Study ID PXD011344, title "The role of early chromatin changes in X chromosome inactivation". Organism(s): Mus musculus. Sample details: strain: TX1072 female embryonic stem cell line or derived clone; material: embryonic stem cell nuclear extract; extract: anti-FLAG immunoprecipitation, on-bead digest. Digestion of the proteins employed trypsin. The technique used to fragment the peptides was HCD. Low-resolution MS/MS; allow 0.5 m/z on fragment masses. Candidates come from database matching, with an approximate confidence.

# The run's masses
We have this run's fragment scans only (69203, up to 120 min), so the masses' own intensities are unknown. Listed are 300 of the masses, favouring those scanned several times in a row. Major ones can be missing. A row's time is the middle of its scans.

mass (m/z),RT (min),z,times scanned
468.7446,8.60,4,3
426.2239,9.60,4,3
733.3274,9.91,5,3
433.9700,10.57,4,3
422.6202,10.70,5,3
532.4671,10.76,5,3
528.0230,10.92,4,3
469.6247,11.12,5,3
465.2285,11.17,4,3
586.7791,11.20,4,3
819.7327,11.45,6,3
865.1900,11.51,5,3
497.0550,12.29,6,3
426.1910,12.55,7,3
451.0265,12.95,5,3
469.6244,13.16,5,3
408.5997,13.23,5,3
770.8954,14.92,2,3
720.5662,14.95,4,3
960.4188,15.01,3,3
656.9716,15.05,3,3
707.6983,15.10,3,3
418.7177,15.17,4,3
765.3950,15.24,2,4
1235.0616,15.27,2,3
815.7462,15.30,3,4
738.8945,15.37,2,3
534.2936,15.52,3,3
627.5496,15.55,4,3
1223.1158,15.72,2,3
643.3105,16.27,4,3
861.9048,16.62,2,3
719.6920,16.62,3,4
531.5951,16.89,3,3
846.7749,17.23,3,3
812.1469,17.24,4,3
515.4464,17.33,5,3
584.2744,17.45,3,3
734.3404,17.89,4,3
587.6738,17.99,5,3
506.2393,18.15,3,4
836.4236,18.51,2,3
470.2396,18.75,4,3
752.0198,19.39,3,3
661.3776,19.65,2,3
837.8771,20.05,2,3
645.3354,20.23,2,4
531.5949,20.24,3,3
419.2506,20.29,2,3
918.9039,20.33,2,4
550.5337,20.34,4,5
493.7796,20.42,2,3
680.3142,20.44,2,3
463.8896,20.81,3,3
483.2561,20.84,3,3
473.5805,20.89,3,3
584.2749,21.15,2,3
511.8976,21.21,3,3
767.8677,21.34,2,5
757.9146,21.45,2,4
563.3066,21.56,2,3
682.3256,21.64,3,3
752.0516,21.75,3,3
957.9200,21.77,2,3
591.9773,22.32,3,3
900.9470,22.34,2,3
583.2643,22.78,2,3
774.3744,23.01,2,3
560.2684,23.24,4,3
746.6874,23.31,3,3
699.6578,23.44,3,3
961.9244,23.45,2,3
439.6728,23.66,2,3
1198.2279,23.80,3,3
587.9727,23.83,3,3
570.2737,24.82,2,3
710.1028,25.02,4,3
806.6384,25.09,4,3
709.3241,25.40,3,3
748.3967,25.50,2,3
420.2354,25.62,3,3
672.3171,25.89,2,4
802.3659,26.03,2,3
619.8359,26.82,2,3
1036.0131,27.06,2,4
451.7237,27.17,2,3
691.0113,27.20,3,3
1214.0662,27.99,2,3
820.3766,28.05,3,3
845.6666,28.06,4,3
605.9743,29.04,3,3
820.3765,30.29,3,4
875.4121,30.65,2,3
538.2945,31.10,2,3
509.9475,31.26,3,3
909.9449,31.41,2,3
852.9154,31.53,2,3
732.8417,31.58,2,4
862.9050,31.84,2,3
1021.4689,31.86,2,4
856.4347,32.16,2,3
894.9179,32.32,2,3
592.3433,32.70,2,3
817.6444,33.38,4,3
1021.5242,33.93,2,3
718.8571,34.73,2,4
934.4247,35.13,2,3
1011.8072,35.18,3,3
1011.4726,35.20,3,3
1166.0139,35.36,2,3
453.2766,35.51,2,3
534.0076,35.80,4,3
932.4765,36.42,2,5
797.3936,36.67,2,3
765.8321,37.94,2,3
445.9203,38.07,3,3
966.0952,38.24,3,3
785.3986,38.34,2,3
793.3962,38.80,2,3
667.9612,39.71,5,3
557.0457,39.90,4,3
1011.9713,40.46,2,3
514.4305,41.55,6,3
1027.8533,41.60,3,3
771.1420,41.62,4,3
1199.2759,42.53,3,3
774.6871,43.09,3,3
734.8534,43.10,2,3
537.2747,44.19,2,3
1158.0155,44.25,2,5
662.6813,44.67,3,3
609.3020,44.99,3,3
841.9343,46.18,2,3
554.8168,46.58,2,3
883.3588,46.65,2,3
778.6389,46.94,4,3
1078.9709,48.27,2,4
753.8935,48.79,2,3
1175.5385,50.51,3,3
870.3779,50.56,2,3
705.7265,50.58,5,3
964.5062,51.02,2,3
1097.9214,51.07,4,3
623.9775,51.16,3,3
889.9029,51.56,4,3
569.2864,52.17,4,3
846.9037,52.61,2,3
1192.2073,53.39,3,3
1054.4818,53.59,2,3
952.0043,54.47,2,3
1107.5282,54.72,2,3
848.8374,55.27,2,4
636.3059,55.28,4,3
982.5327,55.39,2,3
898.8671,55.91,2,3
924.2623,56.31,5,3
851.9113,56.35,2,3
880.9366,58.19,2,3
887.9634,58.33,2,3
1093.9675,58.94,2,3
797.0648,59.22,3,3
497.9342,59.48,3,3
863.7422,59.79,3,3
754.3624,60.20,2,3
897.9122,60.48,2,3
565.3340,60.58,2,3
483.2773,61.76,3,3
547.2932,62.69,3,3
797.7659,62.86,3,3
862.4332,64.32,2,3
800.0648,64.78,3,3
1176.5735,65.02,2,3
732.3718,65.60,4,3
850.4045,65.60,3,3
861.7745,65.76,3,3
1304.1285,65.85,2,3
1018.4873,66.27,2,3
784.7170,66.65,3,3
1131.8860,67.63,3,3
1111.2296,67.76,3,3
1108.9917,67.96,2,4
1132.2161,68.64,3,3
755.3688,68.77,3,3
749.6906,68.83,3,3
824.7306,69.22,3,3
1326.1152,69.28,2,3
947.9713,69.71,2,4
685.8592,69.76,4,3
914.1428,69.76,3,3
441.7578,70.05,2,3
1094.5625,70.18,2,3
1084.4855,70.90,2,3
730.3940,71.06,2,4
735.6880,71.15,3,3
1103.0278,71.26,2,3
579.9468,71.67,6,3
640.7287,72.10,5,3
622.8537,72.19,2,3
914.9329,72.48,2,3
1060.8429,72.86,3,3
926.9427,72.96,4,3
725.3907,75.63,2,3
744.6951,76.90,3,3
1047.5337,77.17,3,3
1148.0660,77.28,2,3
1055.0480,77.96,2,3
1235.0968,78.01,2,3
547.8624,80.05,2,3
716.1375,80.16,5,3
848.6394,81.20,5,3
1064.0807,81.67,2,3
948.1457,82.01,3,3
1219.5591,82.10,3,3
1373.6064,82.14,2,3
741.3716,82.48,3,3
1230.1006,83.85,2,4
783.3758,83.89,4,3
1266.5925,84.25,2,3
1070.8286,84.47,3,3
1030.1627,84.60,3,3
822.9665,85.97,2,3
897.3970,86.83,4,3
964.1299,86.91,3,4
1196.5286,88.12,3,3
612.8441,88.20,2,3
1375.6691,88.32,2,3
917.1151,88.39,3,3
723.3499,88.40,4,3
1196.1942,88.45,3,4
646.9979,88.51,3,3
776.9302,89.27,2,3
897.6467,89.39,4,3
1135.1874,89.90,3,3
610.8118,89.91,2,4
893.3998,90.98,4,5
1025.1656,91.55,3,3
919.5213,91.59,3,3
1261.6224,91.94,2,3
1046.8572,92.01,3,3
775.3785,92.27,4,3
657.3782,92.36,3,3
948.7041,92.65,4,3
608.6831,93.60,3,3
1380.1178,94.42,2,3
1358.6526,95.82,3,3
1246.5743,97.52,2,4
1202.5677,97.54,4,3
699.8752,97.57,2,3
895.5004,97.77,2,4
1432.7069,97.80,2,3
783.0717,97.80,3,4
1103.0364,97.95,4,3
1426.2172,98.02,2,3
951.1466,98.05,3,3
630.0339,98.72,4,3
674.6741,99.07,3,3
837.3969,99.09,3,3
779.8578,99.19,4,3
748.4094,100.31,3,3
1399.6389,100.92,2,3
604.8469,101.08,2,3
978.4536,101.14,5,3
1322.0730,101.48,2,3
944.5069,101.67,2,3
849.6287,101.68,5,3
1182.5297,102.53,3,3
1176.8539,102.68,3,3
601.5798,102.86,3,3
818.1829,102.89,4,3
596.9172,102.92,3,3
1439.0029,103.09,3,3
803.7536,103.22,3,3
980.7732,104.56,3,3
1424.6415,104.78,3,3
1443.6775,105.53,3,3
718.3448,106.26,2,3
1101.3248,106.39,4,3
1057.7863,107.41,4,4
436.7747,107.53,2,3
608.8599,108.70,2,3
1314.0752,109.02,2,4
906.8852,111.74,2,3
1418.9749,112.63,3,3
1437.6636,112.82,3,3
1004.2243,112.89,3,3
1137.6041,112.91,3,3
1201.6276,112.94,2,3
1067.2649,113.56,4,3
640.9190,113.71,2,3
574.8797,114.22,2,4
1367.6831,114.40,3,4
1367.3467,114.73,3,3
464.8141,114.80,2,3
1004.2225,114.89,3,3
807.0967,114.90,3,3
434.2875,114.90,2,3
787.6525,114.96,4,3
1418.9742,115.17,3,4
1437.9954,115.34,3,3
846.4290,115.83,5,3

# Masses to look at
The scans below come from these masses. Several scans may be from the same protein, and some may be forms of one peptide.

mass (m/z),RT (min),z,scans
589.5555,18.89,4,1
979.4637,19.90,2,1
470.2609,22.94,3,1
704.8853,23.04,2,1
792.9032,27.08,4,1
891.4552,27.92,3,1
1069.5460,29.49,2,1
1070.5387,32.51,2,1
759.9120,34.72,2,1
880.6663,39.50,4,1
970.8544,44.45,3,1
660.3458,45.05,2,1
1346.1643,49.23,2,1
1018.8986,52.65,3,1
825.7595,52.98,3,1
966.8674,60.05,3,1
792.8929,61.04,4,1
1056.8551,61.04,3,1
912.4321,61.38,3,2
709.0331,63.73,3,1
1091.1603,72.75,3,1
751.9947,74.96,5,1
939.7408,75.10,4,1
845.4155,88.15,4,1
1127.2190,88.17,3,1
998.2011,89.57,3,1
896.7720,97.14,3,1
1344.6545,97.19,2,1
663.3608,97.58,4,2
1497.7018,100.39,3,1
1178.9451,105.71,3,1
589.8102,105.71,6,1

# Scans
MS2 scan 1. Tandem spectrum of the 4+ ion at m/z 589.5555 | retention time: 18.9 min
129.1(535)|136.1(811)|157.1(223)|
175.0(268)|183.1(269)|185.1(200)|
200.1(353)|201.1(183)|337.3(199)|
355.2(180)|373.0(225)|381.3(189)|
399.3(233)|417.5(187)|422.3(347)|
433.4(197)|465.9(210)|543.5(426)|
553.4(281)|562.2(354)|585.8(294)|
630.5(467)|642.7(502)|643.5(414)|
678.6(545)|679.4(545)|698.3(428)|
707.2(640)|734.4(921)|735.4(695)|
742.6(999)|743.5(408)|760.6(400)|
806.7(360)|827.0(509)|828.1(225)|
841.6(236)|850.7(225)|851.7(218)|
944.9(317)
Interpreted peaks:
129.1: y1-H2O
337.3: y5²⁺ or b6²⁺
373.0: y6²⁺ or b7²⁺
543.5: y10²⁺
642.7: y12²⁺
707.2: y13²⁺
742.6: y14²⁺
806.7: y15²⁺ or b16²⁺
841.6: b17²⁺ or y16²⁺
Best candidate: QSAEEQAQAQAQAQAAAEKLRK (confidence 90%)

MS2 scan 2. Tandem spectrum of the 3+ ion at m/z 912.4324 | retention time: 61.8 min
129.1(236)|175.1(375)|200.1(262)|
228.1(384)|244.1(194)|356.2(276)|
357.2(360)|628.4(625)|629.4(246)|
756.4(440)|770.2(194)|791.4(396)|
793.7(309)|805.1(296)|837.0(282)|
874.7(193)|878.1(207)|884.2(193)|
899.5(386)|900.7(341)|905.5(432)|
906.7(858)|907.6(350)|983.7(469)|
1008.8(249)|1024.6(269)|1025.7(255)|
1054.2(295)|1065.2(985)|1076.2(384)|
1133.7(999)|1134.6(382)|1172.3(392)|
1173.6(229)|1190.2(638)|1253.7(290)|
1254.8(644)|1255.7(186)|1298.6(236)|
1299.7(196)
Interpreted peaks:
175.1: y1
200.1: a2
228.1: b2
357.2: b3
756.4: y20³⁺
770.2: b6
837.0: y22³⁺
874.7: y23³⁺
884.2: y16²⁺
905.5: y9
906.7: prec-H2O³⁺
983.7: y18²⁺
1008.8: b18²⁺
1065.2: y19²⁺
1133.7: y20²⁺
1190.2: y21²⁺
1254.8: y22²⁺
Best candidate: NLELHYQAFLRDSQDAGGFGPEDR (confidence 90%)

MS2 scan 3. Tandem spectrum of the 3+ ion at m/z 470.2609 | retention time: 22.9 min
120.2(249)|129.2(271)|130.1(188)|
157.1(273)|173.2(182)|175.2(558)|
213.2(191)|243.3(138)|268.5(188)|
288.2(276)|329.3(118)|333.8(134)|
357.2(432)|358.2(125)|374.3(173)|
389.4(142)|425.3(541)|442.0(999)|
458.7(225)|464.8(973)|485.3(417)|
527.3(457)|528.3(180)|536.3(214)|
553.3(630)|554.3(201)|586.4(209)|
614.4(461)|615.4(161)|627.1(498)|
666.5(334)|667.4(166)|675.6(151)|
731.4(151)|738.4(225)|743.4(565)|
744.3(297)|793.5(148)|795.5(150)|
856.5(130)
Interpreted peaks:
129.2: a1
157.1: y1-H2O
175.2: y1
213.2: y3²⁺
243.3: b4²⁺
288.2: y2
329.3: a3
333.8: y5²⁺
357.2: b3
358.2: b3 13C
389.4: y6-H2O²⁺ or y9³⁺
425.3: y3
485.3: b4
536.3: y4-NH3
553.3: y4
554.3: y4 13C
614.4: b5
615.4: b5 13C
627.1: y10²⁺
666.5: y5
667.4: y5 13C
743.4: b6
744.3: b6 13C
795.5: y6
856.5: b7
Best candidate: RSIQEELQHLR (confidence 99%)

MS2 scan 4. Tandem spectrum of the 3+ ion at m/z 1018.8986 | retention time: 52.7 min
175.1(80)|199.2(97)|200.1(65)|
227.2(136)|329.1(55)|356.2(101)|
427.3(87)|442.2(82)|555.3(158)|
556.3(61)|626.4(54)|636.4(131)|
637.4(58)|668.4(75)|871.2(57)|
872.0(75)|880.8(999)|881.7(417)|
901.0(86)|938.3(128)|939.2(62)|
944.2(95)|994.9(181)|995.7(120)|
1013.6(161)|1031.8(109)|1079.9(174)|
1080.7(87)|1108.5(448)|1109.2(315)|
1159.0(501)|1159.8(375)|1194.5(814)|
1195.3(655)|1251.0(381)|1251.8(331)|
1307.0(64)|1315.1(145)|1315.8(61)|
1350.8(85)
Interpreted peaks:
175.1: y1
199.2: a2
227.2: b2
356.2: b3
427.3: b4
555.3: b5
556.3: b5 13C
636.4: y5
637.4: y5 13C
668.4: b6
880.8: y15²⁺
938.3: y16²⁺
994.9: y17²⁺
1079.9: y19²⁺
1108.5: y20²⁺
1159.0: y21²⁺
1194.5: y22²⁺
1251.0: y23²⁺
1315.1: y24²⁺
Best candidate: LLEAQIATGGIIDPVHSHRVPVDVAYKR (confidence 90%)

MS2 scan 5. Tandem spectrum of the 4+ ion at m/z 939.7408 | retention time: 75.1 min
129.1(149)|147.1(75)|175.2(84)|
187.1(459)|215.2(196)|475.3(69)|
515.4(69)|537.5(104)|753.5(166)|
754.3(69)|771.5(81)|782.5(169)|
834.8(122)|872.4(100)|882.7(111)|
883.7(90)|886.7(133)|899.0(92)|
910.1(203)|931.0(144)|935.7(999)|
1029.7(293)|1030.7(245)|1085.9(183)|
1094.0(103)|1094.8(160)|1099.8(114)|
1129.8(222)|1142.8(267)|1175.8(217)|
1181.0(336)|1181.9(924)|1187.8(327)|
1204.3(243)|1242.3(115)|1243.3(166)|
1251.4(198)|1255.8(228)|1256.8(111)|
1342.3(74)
Interpreted peaks:
129.1: y1-H2O
147.1: y1
187.1: a2
215.2: b2
475.3: y5
515.4: b9²⁺
537.5: y10²⁺
753.5: y20³⁺
782.5: y8
834.8: y22³⁺
872.4: y23³⁺
886.7: a8
910.1: y24³⁺
935.7: prec-H2O⁴⁺
1029.7: b9
1094.0: y19²⁺
1129.8: y20²⁺
1142.8: b10
1204.3: b32³⁺
1242.3: y22-H2O²⁺
1251.4: y22²⁺
1255.8: b11
1256.8: b11 13C
1342.3: b23²⁺
Best candidate: TITVTRLEDLLQDAQDEKEQLNEYKGHLSGLAK (confidence 90%)

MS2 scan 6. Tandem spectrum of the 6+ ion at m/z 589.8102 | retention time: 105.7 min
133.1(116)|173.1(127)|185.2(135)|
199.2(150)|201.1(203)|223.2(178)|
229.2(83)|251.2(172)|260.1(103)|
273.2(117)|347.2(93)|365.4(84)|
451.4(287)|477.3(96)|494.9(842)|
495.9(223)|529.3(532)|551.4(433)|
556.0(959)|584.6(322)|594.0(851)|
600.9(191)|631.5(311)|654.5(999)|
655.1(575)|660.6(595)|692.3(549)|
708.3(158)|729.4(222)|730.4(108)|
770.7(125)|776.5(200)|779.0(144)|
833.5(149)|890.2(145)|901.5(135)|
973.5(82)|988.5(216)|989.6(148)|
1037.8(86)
Interpreted peaks:
223.2: a2
251.2: b2
365.4: b6²⁺ or y6²⁺
451.4: y8²⁺
494.9: y9²⁺
529.3: y4
551.4: y10²⁺
594.0: b15³⁺
600.9: y11²⁺
631.5: b16³⁺
660.6: b17³⁺
708.3: b12²⁺
729.4: y6
730.4: y6 13C
776.5: b13²⁺
833.5: b14²⁺
890.2: b15²⁺
901.5: y8
973.5: b8
988.5: y9
989.6: y9 13C
Best candidate: HISDLYEDLRDGHNLISLLEVLSGDSLPREK (confidence 90%)

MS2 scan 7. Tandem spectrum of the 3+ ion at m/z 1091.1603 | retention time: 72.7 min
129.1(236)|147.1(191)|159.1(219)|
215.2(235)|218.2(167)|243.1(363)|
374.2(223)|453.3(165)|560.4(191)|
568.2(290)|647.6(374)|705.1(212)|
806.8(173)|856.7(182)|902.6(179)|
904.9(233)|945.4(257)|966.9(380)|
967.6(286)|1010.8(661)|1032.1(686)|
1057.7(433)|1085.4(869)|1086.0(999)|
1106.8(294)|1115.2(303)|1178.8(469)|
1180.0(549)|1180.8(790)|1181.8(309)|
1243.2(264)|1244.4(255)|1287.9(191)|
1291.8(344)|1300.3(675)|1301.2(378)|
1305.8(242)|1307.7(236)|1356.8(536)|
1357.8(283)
Interpreted peaks:
129.1: y1-H2O
147.1: y1
159.1: imm W
215.2: a2
218.2: y2
243.1: b2
374.2: b3
453.3: y8²⁺
560.4: b4
647.6: y11²⁺
705.1: y12²⁺
806.8: y14²⁺
856.7: y15²⁺
904.9: y23³⁺
966.9: y24³⁺
1010.8: y25³⁺
1085.4: prec-H2O³⁺
1178.8: y20²⁺
1243.2: y21²⁺
1300.3: y22²⁺
1356.8: y23²⁺
Best candidate: ELMWLNEKEEEEVGFDWSDRNTNMAAK (confidence 99%)

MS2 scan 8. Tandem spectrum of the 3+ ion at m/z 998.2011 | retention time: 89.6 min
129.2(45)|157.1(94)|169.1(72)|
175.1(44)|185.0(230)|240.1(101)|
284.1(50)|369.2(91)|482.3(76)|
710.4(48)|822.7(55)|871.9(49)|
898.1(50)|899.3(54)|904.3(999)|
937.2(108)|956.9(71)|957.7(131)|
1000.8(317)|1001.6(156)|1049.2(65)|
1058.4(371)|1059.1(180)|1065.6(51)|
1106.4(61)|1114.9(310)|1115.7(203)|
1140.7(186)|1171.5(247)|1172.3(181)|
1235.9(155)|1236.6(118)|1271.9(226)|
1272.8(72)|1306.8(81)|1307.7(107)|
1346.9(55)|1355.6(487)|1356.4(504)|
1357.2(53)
Interpreted peaks:
157.1: a2 or y1-H2O
175.1: y1
185.0: b2
284.1: b3
822.7: y13²⁺
871.9: y23³⁺
937.2: y25³⁺
956.9: y16²⁺
1000.8: y17²⁺
1049.2: y18-H2O²⁺
1058.4: y18²⁺
1114.9: y19²⁺
1171.5: y20²⁺
1235.9: y21²⁺
1236.6: b13
1306.8: y23²⁺
1307.7: b24-H2O²⁺
1355.6: y24²⁺
Best candidate: ALVPAAELLDSGVISHELYQQLQRGER (confidence 99%)

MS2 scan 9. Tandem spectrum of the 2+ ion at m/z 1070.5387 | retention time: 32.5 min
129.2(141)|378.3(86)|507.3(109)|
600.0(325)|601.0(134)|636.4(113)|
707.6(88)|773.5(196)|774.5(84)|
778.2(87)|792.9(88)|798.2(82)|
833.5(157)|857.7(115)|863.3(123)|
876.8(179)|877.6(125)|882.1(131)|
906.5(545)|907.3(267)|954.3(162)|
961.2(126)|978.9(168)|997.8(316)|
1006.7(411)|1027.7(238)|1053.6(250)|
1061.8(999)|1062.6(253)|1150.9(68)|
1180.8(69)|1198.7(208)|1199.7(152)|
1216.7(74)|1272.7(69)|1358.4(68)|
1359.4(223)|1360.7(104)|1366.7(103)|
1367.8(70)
Interpreted peaks:
378.3: y3
507.3: y4
636.4: y5
792.9: y13²⁺
798.2: b7
857.7: y14²⁺
863.3: y7
882.1: b15²⁺
954.3: b8
978.9: y16²⁺
997.8: b17²⁺
1061.8: prec-H2O²⁺
Best candidate: ALLEEIERHGEKVEECQK (confidence 99%)

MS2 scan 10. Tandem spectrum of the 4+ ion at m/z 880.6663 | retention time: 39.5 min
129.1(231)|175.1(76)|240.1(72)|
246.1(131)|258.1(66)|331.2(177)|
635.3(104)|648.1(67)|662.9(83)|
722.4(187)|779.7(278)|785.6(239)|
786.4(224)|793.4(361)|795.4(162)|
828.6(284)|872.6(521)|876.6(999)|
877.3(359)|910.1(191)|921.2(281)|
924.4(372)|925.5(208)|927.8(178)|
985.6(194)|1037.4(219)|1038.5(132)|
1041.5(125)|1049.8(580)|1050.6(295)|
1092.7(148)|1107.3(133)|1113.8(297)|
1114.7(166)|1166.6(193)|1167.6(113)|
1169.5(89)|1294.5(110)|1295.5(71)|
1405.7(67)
Interpreted peaks:
175.1: y1
246.1: y2
635.3: y5
648.1: y11²⁺
662.9: b10²⁺
722.4: y6
785.6: b18³⁺
793.4: y7
828.6: b19³⁺
876.6: prec-H2O⁴⁺
910.1: b21³⁺
921.2: b14²⁺
924.4: y8
925.5: y8 13C
1037.4: y9
1038.5: y9 13C
1049.8: b16²⁺
1113.8: b17²⁺
1166.6: y10
1167.6: y10 13C
1294.5: y11
1295.5: y11 13C
1405.7: y12-NH3
Best candidate: QLREEQQRQQQQMEQEKQELMASMEEAR (confidence 90%)

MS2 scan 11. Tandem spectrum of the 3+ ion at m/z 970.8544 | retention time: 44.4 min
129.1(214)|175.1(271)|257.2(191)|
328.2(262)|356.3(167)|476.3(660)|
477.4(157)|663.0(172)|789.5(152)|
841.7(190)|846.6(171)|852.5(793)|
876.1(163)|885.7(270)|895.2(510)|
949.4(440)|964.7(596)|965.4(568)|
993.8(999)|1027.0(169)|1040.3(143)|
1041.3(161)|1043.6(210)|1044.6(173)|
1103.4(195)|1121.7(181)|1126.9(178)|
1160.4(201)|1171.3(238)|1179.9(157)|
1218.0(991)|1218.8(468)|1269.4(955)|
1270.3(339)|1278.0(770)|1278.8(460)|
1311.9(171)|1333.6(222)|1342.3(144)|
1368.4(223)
Interpreted peaks:
129.1: b2
175.1: y1
257.2: a4
328.2: a5
356.3: b5
476.3: y4
477.4: y4 13C
852.5: y22³⁺
876.1: y23³⁺
895.2: y24³⁺
964.7: prec-H2O³⁺
965.4: y16²⁺
1160.4: b22²⁺
1179.9: y20²⁺
1218.0: b23²⁺
1278.0: y22²⁺
1311.9: b25²⁺
1368.4: b26²⁺
Best candidate: AGVGAPVTQVTLQSTQRRPELEDSTLR picked at isotope +1 (confidence 85%)

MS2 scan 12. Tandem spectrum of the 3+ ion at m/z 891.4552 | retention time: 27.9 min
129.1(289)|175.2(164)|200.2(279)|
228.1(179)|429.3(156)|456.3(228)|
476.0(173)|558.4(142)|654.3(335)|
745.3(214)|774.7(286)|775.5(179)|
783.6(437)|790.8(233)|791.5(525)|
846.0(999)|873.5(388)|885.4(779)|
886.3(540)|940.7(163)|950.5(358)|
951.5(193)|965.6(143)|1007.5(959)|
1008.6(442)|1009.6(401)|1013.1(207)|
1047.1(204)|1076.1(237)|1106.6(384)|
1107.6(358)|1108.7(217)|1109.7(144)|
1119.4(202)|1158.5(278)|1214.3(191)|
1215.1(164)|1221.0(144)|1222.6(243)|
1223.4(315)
Interpreted peaks:
129.1: y1-H2O
200.2: a2
228.1: b2
456.3: b4
476.0: y8²⁺
654.3: y5
783.6: b14²⁺
885.4: prec-H2O³⁺
950.5: y8
951.5: y8 13C
1007.5: y9
1106.6: y10
1158.5: y21²⁺
1222.6: y22²⁺
Best candidate: QVEVTVHKGDQCQLVGPAQPSHWK picked at isotope +1 (confidence 90%)

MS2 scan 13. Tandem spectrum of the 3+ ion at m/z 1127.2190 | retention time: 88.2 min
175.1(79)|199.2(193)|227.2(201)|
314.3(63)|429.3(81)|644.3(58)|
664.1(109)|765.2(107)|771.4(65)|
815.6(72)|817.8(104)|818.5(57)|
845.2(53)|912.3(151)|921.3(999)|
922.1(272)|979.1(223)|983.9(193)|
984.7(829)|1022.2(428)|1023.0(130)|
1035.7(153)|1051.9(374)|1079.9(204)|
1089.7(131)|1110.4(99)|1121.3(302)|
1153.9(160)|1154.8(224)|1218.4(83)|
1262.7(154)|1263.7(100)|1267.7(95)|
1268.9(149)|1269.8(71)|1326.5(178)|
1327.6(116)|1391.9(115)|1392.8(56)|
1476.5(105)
Interpreted peaks:
175.1: y1
199.2: a2
227.2: b2
314.3: b3
429.3: b4
664.1: b18³⁺
765.2: y12²⁺
771.4: y6
815.6: y13²⁺
818.5: b15²⁺
921.3: y15²⁺
979.1: y16²⁺
984.7: y25³⁺
1035.7: y8
1089.7: y28³⁺
1121.3: prec-H2O³⁺
1154.8: y19²⁺
1218.4: y20²⁺
1262.7: y10
1263.7: y10 13C
1326.5: y22²⁺
1391.9: y11
1392.8: y11 13C
1476.5: y25²⁺
Best candidate: ILSDPSDDTKGFFDPN(+0.98)THENLTYLQLLER (confidence 70%); or ILSDPSDDTKGFFDPNTHEN(+0.98)LTYLQLLER (confidence 15%); or ILSDPSDDTKGFFDPNTHENLTYLQLLER picked at isotope +1 (confidence 5%)

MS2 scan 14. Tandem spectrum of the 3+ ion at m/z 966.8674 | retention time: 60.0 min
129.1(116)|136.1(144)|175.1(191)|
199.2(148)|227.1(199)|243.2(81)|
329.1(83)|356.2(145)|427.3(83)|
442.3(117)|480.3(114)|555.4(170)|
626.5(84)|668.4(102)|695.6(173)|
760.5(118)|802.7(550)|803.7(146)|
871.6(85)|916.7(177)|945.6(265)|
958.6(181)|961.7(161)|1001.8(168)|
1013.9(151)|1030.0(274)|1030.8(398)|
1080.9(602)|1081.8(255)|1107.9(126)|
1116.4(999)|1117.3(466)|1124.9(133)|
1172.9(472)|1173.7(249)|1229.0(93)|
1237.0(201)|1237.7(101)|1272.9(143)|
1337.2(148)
Against scan 4, this peptide measures about 156.09 Da lighter. Shared peaks include that scan's b2, b3, b4, b5 and b6. Moved by the same mass, divided by the ion's charge: that scan's y5 to 480.3 (y4 here), y15²⁺ to 802.7 (y14²⁺ here), y17²⁺ to 916.7 (y16²⁺ here), y19²⁺ to 1001.8 (y18²⁺ here), y20²⁺ to 1030.0 (y19²⁺ here).
Interpreted peaks:
129.1: y1-H2O
136.1: imm Y
199.2: a2
227.1: b2
356.2: b3
427.3: b4
480.3: y4
555.4: b5
668.4: b6
802.7: y14²⁺
916.7: y16²⁺
1001.8: y18²⁺
1030.0: y19²⁺
1080.9: y20²⁺
1116.4: y21²⁺
1172.9: y22²⁺
1237.0: y23²⁺
Best candidate: LLEAQIATGGIIDPVHSHRVPVDVAYK (confidence 90%)

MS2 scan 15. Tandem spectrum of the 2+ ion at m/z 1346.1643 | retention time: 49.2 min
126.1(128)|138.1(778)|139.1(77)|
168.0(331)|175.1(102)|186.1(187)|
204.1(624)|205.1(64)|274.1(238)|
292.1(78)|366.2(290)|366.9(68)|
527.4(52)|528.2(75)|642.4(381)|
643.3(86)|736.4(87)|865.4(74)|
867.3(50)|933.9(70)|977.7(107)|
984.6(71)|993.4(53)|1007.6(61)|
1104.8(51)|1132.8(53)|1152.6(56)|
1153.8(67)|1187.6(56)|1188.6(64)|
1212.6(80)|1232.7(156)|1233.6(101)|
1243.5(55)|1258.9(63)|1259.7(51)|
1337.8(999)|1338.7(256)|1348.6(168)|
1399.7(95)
Interpreted peaks:
175.1: y1
527.4: b4
642.4: b5
643.3: b5 13C
736.4: y6
865.4: y7
1188.6: y10-H2O
1212.6: b10-NH3
Best candidate: RLQEDKEQMAQQLVEETQGFQR (confidence 60%)

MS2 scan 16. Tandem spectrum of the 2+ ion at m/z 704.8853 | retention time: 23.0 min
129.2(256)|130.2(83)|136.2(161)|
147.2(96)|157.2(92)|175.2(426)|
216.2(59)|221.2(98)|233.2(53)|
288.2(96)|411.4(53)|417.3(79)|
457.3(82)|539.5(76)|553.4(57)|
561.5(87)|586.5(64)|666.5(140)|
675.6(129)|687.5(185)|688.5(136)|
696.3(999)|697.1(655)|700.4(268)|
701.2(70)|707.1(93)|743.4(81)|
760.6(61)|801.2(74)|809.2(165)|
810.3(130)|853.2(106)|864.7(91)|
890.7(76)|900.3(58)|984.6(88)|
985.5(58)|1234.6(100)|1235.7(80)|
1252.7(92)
The same neutral mass as scan 3, at another charge and at about the same time. Shared peaks include scan 3's b6, y1, y2, y4 and y5.
Interpreted peaks:
129.2: a1
157.2: y1-H2O
175.2: y1
216.2: a2
288.2: y2
457.3: a4
553.4: y4
561.5: b9²⁺
586.5: a5
666.5: y5
696.3: prec-H2O²⁺
743.4: b6
984.6: b8
985.5: b8 13C
1234.6: b10
1252.7: y10
Best candidate: RSIQEELQHLR (confidence 99%)

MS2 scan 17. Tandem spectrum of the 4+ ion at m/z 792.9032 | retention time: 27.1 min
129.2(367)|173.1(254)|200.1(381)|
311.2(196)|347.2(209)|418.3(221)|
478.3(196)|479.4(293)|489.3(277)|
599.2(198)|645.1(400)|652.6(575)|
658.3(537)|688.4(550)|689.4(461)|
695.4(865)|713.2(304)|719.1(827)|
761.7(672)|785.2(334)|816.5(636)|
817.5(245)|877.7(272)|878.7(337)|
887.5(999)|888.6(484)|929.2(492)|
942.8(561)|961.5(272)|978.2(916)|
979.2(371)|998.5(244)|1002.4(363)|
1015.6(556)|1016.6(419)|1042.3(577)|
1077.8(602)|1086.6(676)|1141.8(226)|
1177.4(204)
Interpreted peaks:
129.2: y1-H2O or b2²⁺
347.2: y3
418.3: y4
489.3: y5
652.6: b17³⁺
688.4: y7
719.1: b19³⁺
761.7: b20³⁺
785.2: b21³⁺
816.5: y8
817.5: y8 13C
878.7: b15²⁺
887.5: y9
888.6: y9 13C
942.8: b16²⁺
978.2: b17²⁺
998.5: y10-NH3
1015.6: y10
1016.6: y10 13C
1042.3: b18²⁺
1077.8: b19²⁺
1086.6: y11
1141.8: b20²⁺
1177.4: b21²⁺
Best candidate: KQVEEAERLKQSAEEQAQAQAQAQAAAEK (confidence 90%)

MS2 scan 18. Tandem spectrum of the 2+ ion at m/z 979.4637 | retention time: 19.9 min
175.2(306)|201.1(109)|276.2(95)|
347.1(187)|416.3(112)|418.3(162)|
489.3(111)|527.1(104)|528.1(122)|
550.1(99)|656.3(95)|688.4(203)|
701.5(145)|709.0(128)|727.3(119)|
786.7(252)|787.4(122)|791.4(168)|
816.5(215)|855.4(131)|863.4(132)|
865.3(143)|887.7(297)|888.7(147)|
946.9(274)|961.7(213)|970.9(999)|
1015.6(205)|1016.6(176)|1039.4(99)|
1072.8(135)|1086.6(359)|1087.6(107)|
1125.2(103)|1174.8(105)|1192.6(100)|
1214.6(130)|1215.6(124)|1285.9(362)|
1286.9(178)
Against scan 17, the neutral mass is about 1210.67 Da lighter. Recurring here: scan 17's y3, y4, y5, y7, y8, y9, y10 and y11.
Interpreted peaks:
276.2: y2
347.1: y3
416.3: b4
418.3: y4
489.3: y5
527.1: b5-H2O
528.1: b5-NH3
656.3: b6-NH3
688.4: y7
727.3: b7-NH3
816.5: y8
855.4: b8-NH3
887.7: y9
888.7: y9 13C
970.9: prec-H2O²⁺
1015.6: y10
1086.6: y11
1087.6: y11 13C
1214.6: y12
1215.6: y12 13C
1285.9: y13
1286.9: y13 13C
Best candidate: QSAEEQAQAQAQAQAAAEK (confidence 99%)

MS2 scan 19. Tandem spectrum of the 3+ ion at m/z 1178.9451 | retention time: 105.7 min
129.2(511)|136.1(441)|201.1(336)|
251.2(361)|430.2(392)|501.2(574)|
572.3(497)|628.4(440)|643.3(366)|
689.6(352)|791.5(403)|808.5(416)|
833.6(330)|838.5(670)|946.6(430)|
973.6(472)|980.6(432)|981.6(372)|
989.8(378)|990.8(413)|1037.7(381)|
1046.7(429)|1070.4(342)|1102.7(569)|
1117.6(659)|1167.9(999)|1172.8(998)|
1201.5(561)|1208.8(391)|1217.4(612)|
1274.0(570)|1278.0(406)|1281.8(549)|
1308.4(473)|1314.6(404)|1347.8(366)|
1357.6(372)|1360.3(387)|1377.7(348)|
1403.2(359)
Interpreted peaks:
129.2: y1-H2O
136.1: imm Y
251.2: b2
833.6: b14²⁺
946.6: b16²⁺
973.6: b8
989.8: b17²⁺
1046.7: b18²⁺
1167.9: b20²⁺
1172.8: prec-H2O³⁺
1217.4: b21²⁺
1274.0: b22²⁺
1357.6: b11
1403.2: b25²⁺ or y25²⁺
Best candidate: HISDLYEDLRDGHNLISLLEVLSGDSLPREK picked at isotope +1 (confidence 25%); or HISDLYEDLRDGHNLISLLEVLSGDSLPR(+0.98)EK (confidence 5%)

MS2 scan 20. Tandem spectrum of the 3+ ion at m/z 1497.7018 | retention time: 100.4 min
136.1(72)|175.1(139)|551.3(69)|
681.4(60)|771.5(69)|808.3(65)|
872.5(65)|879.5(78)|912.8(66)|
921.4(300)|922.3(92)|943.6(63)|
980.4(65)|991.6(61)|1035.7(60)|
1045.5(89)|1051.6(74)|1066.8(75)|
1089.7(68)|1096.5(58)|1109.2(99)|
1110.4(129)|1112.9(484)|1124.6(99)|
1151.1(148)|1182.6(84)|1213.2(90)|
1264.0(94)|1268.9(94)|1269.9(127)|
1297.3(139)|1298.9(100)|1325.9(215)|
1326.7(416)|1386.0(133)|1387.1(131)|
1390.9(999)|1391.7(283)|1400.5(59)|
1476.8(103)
Interpreted peaks:
136.1: imm Y
175.1: y1
771.5: y6
921.4: y15²⁺
1035.7: y8
1112.9: b20-NH3²⁺
1124.6: b9-H2O
1268.9: y21²⁺
1325.9: b23²⁺
Best candidate: GYFDEEMNRVLADPSDDTKGFFDPNTHENLTYLQLLER picked at isotope +1 (confidence 30%); or GYFDEEMNRVLADPSDDTKGFFDPN(+0.98)THENLTYLQLLER (confidence 20%); or GYFDEEMNRVLADPSDDTKGFFDPNTHEN(+0.98)LTYLQLLER (confidence 5%)

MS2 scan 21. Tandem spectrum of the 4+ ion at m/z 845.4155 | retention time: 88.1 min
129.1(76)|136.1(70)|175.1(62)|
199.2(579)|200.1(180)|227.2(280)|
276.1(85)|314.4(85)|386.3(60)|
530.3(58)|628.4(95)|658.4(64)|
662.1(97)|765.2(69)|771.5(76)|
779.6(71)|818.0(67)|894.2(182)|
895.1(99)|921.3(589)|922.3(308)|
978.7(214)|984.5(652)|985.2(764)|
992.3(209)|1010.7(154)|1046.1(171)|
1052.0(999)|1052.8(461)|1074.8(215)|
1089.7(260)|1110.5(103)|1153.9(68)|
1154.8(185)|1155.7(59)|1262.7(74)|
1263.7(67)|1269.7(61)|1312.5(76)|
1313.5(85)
Interpreted peaks:
136.1: imm Y
175.1: y1
199.2: a2
227.2: b2
314.4: b3
386.3: y6²⁺
530.3: y4
658.4: y5
765.2: y12²⁺
771.5: y6
921.3: y15²⁺
978.7: y16²⁺
984.5: y25³⁺
1052.0: y17²⁺
1153.9: y19²⁺
1262.7: y10
1263.7: y10 13C
Best candidate: ILSDPSDDTKGFFDPNTHENLTYLQLLER (confidence 99%)

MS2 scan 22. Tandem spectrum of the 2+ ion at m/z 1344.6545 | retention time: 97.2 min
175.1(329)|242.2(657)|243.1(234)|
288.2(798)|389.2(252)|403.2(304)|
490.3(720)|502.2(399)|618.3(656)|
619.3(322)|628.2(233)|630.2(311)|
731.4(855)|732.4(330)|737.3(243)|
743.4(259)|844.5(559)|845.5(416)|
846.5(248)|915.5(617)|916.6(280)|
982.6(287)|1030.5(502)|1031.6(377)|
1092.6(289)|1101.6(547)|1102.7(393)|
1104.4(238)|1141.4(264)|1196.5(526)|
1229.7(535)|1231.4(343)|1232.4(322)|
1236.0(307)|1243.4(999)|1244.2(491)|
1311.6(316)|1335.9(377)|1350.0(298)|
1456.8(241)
Interpreted peaks:
175.1: y1
242.2: b2
288.2: y2
403.2: y3
490.3: y4
502.2: b4
618.3: y5
619.3: y5 13C
630.2: b6
731.4: y6
732.4: y6 13C
743.4: b7
844.5: y7
915.5: y8
916.6: y8 13C
1030.5: y9
1031.6: y9 13C
1101.6: y10
1102.7: y10 13C
1104.4: b10
1229.7: y11
1335.9: prec-H2O²⁺
1456.8: y13
Best candidate: LQMEAGLCEEQLNQADALLQSDIR (confidence 99%)

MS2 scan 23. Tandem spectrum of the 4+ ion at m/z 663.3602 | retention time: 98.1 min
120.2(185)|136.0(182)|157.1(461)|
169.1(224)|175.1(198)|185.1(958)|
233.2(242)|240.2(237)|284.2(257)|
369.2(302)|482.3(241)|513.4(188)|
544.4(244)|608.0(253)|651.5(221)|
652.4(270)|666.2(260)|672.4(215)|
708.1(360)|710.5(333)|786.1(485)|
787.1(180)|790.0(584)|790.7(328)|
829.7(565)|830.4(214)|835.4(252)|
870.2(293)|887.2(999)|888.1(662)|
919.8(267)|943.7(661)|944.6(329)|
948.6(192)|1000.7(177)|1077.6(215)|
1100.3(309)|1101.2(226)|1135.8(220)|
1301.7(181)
Relative to scan 8, the neutral mass is about 342.17 Da lighter. Recurring here: that scan's b2, b3 and y1. Shifted by that mass, divided by the ion's charge: scan 8's y13²⁺ to 651.5 (y10²⁺ here), y16²⁺ to 786.1 (y13²⁺ here), y17²⁺ to 829.7 (y14²⁺ here), y18²⁺ to 887.2 (y15²⁺ here), y19²⁺ to 943.7 (y16²⁺ here).
Interpreted peaks:
136.0: imm Y
157.1: a2 or y1-H2O
175.1: y1
185.1: b2
284.2: b3
544.4: y4
608.0: y9²⁺
651.5: y10²⁺
652.4: b7
672.4: y5
708.1: y11²⁺
786.1: y13²⁺
790.0: y21³⁺
829.7: y14²⁺
835.4: y6
887.2: y15²⁺
943.7: y16²⁺
948.6: y7
1077.6: y8
1100.3: y19²⁺
1135.8: y20²⁺
1301.7: y10
Best candidate: ALVPAAELLDSGVISHELYQQLQR (confidence 99%)

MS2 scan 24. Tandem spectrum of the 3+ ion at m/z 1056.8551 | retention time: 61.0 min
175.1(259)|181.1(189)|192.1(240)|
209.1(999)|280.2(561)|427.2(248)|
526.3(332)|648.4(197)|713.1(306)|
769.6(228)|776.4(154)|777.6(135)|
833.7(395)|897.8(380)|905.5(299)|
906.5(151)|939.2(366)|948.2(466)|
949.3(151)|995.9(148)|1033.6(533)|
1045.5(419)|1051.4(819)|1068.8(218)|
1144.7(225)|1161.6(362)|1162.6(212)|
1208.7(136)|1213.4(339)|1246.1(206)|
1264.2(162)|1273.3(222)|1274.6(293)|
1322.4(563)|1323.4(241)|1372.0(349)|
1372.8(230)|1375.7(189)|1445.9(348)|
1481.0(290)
Interpreted peaks:
175.1: y1
181.1: a2
192.1: b2-NH3
209.1: b2
280.2: b3
427.2: b4
526.3: b5
648.4: y5 or b11²⁺
713.1: b12²⁺ or b18³⁺
769.6: b13²⁺
776.4: y6
833.7: b14²⁺
897.8: b15²⁺
905.5: y7
906.5: y7 13C
948.2: b16²⁺
1033.6: y8
1068.8: b18²⁺
1144.7: y18²⁺
1161.6: y9
1162.6: y9 13C
1208.7: y19²⁺
1274.6: y10
1322.4: y21²⁺
1372.0: y22²⁺
1375.7: y11
1481.0: y24²⁺
Best candidate: AHAFVVQQREEELQQTLQQEQNMLDR (confidence 99%)

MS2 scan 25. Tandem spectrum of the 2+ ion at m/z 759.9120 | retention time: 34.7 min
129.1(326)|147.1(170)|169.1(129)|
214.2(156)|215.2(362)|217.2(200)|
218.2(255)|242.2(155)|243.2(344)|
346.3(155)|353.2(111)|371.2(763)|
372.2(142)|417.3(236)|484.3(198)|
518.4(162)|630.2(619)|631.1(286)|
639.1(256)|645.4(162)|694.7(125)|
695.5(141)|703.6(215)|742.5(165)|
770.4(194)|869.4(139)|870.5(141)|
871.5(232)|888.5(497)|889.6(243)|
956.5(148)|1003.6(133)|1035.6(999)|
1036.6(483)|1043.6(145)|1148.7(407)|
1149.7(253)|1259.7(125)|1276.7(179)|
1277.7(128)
Interpreted peaks:
129.1: y1-H2O
147.1: y1
215.2: a2
218.2: y2
243.2: b2
346.3: y3
353.2: b3-H2O
371.2: b3
372.2: b3 13C
417.3: y4
484.3: b4
518.4: y9²⁺
639.1: y11²⁺
645.4: y6
703.6: y12²⁺
742.5: y7-H2O or b6-NH3
870.5: y8-H2O
871.5: y8-NH3
888.5: y8
889.6: y8 13C
1003.6: b8
1035.6: y9
1036.6: y9 13C
1148.7: y10
1149.7: y10 13C
1259.7: y11-NH3
1276.7: y11
1277.7: y11 13C
Best candidate: LEQLFQDEVAKAK (confidence 99%)

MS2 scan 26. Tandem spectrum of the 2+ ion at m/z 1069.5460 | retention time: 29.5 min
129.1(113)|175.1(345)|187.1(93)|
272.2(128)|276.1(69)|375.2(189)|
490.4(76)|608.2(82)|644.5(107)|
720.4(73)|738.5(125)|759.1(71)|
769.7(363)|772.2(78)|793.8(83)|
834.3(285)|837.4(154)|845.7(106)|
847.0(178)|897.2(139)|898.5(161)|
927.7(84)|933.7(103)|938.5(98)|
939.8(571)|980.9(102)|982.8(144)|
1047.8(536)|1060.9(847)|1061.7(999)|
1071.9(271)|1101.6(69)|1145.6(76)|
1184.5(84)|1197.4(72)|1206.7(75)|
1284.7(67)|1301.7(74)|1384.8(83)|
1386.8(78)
Interpreted peaks:
175.1: y1
187.1: a2
375.2: y3
720.4: b6-H2O
738.5: b6
769.7: y13²⁺
834.3: y14²⁺
837.4: b7
898.5: y15²⁺
938.5: b8
1060.9: prec-H2O²⁺
1101.6: y9
1284.7: y11-NH3
1301.7: y11
Best candidate: TLQEEHVTVAQLREEAER (confidence 99%)

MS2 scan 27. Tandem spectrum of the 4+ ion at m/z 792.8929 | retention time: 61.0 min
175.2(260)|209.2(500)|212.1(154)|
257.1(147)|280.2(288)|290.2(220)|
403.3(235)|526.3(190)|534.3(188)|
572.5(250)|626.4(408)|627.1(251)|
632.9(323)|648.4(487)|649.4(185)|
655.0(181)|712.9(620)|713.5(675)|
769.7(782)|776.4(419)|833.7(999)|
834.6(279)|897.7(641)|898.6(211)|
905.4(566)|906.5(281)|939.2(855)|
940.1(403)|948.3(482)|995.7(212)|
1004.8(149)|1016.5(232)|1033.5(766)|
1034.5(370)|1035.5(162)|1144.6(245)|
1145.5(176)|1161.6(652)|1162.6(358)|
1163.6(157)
Same neutral mass as scan 24, in a different charge state and at about the same time. Shared peaks include that scan's b14²⁺, b15²⁺, b16²⁺, y1, y6, y7, y8 and y9.
Interpreted peaks:
175.2: y1
209.2: b2
280.2: b3
290.2: y2
403.3: y3
526.3: b5
534.3: y4
648.4: y5
649.4: y5 13C
712.9: b12²⁺ or b18³⁺
769.7: b13²⁺
776.4: y6
833.7: b14²⁺
897.7: b15²⁺
905.4: y7
906.5: y7 13C
939.2: b16-H2O²⁺
948.3: b16²⁺
995.7: b17-H2O²⁺
1004.8: b17²⁺
1016.5: y8-NH3
1033.5: y8
1034.5: y8 13C
1144.6: y18²⁺ or y9-NH3
1161.6: y9
1162.6: y9 13C
Best candidate: AHAFVVQQREEELQQTLQQEQNMLDR (confidence 99%)

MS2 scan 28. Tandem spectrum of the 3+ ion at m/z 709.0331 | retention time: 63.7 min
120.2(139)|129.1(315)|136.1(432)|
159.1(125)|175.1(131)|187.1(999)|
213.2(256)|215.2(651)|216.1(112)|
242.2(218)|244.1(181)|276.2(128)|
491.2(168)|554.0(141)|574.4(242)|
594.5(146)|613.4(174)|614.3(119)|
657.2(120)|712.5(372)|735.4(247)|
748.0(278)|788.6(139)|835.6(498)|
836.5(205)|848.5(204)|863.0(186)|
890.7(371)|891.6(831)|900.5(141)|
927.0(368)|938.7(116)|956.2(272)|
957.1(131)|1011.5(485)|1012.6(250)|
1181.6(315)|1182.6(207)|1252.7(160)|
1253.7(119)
Interpreted peaks:
129.1: y1-H2O
136.1: imm Y
187.1: a2
215.2: b2
276.2: y2
491.2: y4
735.4: y6
835.6: y16²⁺
848.5: y7
890.7: y17-H2O²⁺
956.2: y18²⁺
1011.5: y8
1181.6: y10
1182.6: y10 13C
1252.7: y11
1253.7: y11 13C
Best candidate: TLLQGSGCLAGIYLEDSKEK (confidence 99%)

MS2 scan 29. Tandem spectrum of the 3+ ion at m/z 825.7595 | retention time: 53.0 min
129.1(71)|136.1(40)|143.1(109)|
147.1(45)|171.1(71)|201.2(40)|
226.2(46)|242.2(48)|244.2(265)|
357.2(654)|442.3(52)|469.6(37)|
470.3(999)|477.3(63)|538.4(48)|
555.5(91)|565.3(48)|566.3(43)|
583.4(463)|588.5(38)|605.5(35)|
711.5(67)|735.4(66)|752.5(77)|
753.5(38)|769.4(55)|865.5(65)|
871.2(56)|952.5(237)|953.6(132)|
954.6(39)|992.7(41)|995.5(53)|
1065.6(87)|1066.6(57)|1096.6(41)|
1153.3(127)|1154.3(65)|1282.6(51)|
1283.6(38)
Interpreted peaks:
129.1: y1-H2O
136.1: imm Y
143.1: a2
147.1: y1
171.1: b2
244.2: a3
477.3: y4
605.5: y5
752.5: y6
865.5: y7
871.2: y15²⁺
952.5: y8
953.6: y8 13C
992.7: y17²⁺
995.5: b9
1065.6: y9
1066.6: y9 13C
1096.6: b10
1153.3: y20²⁺
1282.6: b12
1283.6: b12 13C
Best candidate: AVTGYKDPYTGEQISLFQAMKK (confidence 99%)

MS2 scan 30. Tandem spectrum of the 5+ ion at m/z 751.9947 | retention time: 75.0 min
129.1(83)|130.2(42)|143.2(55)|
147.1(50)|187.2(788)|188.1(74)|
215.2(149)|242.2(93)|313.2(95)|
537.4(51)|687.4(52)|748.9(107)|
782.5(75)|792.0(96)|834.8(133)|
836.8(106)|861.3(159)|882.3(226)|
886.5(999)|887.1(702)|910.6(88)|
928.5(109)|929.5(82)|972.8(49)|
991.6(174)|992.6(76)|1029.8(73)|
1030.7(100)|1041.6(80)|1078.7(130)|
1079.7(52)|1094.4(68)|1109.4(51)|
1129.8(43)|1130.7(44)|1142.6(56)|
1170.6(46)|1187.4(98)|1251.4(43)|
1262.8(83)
The same neutral mass as scan 5, in a different charge state and at about the same time. Recurring here: scan 5's b10, y1, y8, y10²⁺, y19²⁺, y20²⁺, y22²⁺ and y22³⁺.
Interpreted peaks:
129.1: y1-H2O
147.1: y1
187.2: a2
215.2: b2
313.2: y3-H2O
537.4: y10²⁺
687.4: y18³⁺
782.5: y8
792.0: y21³⁺
834.8: y22³⁺
886.5: a8
910.6: y9
972.8: y17²⁺
1094.4: y19²⁺
1129.8: y20²⁺
1142.6: b10
1187.4: y21²⁺
1251.4: y22²⁺
Best candidate: TITVTRLEDLLQDAQDEKEQLNEYKGHLSGLAK (confidence 90%)

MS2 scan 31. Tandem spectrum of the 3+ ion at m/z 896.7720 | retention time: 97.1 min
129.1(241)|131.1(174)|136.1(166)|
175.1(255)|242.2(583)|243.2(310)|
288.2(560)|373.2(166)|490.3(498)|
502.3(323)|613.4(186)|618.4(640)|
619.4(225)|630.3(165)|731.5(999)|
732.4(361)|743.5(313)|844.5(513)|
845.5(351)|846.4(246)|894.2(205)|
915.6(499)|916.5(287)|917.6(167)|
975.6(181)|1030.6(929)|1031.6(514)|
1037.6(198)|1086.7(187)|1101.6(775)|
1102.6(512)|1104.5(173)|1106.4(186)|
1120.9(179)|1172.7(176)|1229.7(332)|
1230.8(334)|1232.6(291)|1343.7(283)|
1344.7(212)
The same neutral mass as scan 22, at another charge and at about the same time. Shared peaks include scan 22's y4, y5, y6, y7, y8, y9, y10 and y11.
Interpreted peaks:
175.1: y1
242.2: b2
288.2: y2
373.2: b3
490.3: y4
502.3: b4
613.4: b6-NH3
618.4: y5
619.4: y5 13C
630.3: b6
731.5: y6
732.4: y6 13C
743.5: b7
844.5: y7
845.5: y7 13C
915.6: y8
916.5: y8 13C
975.6: b9
1030.6: y9
1031.6: y9 13C
1101.6: y10
1102.6: y10 13C
1104.5: b10
1229.7: y11
1232.6: b11
1343.7: y12
1344.7: y12 13C
Best candidate: LQMEAGLCEEQLNQADALLQSDIR (confidence 99%)

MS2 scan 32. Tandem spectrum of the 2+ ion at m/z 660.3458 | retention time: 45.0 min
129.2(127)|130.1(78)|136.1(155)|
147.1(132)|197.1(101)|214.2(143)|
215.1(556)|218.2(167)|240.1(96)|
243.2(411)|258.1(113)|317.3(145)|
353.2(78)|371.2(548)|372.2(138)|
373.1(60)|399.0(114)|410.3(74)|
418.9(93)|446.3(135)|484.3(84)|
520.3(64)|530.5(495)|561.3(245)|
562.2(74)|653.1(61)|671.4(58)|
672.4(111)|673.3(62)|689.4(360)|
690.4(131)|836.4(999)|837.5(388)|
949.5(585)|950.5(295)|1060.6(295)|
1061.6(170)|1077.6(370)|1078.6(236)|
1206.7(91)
Against scan 25, the neutral mass is about 199.13 Da lighter. The peaks in common include scan 25's b2, b3, b4, y1 and y2. Moved by the same mass, divided by the ion's charge: that scan's y6 to 446.3 (y4 here), y8 to 689.4 (y6 here), y9 to 836.4 (y7 here), y9²⁺ to 418.9 (y7²⁺ here), y10 to 949.5 (y8 here).
Interpreted peaks:
129.2: y1-H2O
147.1: y1
215.1: a2
218.2: y2
243.2: b2
317.3: y3
353.2: b3-H2O
371.2: b3
372.2: b3 13C
418.9: y7²⁺
446.3: y4
484.3: b4
530.5: y9-H2O²⁺
561.3: y5
562.2: y5 13C
671.4: y6-H2O
672.4: y6-NH3
673.3: y6-NH3 13C
689.4: y6
690.4: y6 13C
836.4: y7
837.5: y7 13C
949.5: y8
950.5: y8 13C
1060.6: y9-NH3
1061.6: y9-NH3 13C
1077.6: y9
1078.6: y9 13C
1206.7: y10
Best candidate: LEQLFQDEVAK (confidence 99%)

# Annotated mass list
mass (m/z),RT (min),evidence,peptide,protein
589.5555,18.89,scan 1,QSAEEQAQAQAQAQAAAEKLRK,Plec
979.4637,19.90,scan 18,QSAEEQAQAQAQAQAAAEK,Plec
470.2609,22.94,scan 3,RSIQEELQHLR,Plec
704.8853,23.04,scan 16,RSIQEELQHLR,Plec
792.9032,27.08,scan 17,KQVEEAERLKQSAEEQAQAQAQAQAAAEK,Plec
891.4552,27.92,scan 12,QVEVTVHKGDQCQLVGPAQPSHWK picked at isotope +1,Plec
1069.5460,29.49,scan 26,TLQEEHVTVAQLREEAER,Plec
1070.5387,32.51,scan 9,ALLEEIERHGEKVEECQK,Plec
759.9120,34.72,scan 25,LEQLFQDEVAKAK,Plec
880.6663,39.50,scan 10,QLREEQQRQQQQMEQEKQELMASMEEAR,Plec
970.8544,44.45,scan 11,AGVGAPVTQVTLQSTQRRPELEDSTLR picked at isotope +1,Plec
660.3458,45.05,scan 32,LEQLFQDEVAK,Plec
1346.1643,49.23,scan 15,RLQEDKEQMAQQLVEETQGFQR (uncertain),"Plec, if the peptide is right"
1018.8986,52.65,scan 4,LLEAQIATGGIIDPVHSHRVPVDVAYKR,Plec
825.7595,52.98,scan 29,AVTGYKDPYTGEQISLFQAMKK,Plec
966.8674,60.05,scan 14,LLEAQIATGGIIDPVHSHRVPVDVAYK,Plec
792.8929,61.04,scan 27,AHAFVVQQREEELQQTLQQEQNMLDR,Plec
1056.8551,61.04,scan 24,AHAFVVQQREEELQQTLQQEQNMLDR,Plec
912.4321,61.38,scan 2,NLELHYQAFLRDSQDAGGFGPEDR,Plec
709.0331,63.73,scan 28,TLLQGSGCLAGIYLEDSKEK,Plec
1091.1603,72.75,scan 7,ELMWLNEKEEEEVGFDWSDRNTNMAAK,Plec
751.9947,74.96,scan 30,TITVTRLEDLLQDAQDEKEQLNEYKGHLSGLAK,Plec
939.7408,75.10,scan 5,TITVTRLEDLLQDAQDEKEQLNEYKGHLSGLAK,Plec
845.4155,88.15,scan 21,ILSDPSDDTKGFFDPNTHENLTYLQLLER,Plec (or a close relative)
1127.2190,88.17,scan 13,ILSDPSDDTKGFFDPN(+0.98)THENLTYLQLLER (modification uncertain),Plec (or a close relative)
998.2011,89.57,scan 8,ALVPAAELLDSGVISHELYQQLQRGER,Plec
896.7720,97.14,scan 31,LQMEAGLCEEQLNQADALLQSDIR,Plec
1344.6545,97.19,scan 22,LQMEAGLCEEQLNQADALLQSDIR,Plec
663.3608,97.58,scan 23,ALVPAAELLDSGVISHELYQQLQR,Plec
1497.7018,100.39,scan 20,GYFDEEMNRVLADPSDDTKGFFDPNTHENLTYLQLLER picked at isotope +1 (only a guess),"Plec, if the peptide is right"
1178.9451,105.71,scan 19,HISDLYEDLRDGHNLISLLEVLSGDSLPREK picked at isotope +1 (only a guess),"Plec, if the peptide is right"
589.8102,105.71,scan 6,HISDLYEDLRDGHNLISLLEVLSGDSLPREK,Plec

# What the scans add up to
- Scans 1, 2, 3, 4, 5, 6, 7, 8, 9, 10, 11, 12, 13, 14, 16, 17, 18, 21, 22, 23, 24, 25, 26, 27, 28, 29, 30, 31 and 32: 24 peptides of Plectin (Plec, Q9QXS1). These scans cover residues 210-240, 549-572, 642-668, 773-799, 899-931, 962-985, 1073-1096, 1398-1415, 1561-1571, 1740-1757, 2198-2223, 2254-2285, 2661-2701, 2917-2938, 2949-2976, 2986-3014, 3123-3149 and 3493-3512 of its 4691 residues. 1 of the peptides could also come from a close relative. Scans 15, 19 and 20 may belong here too.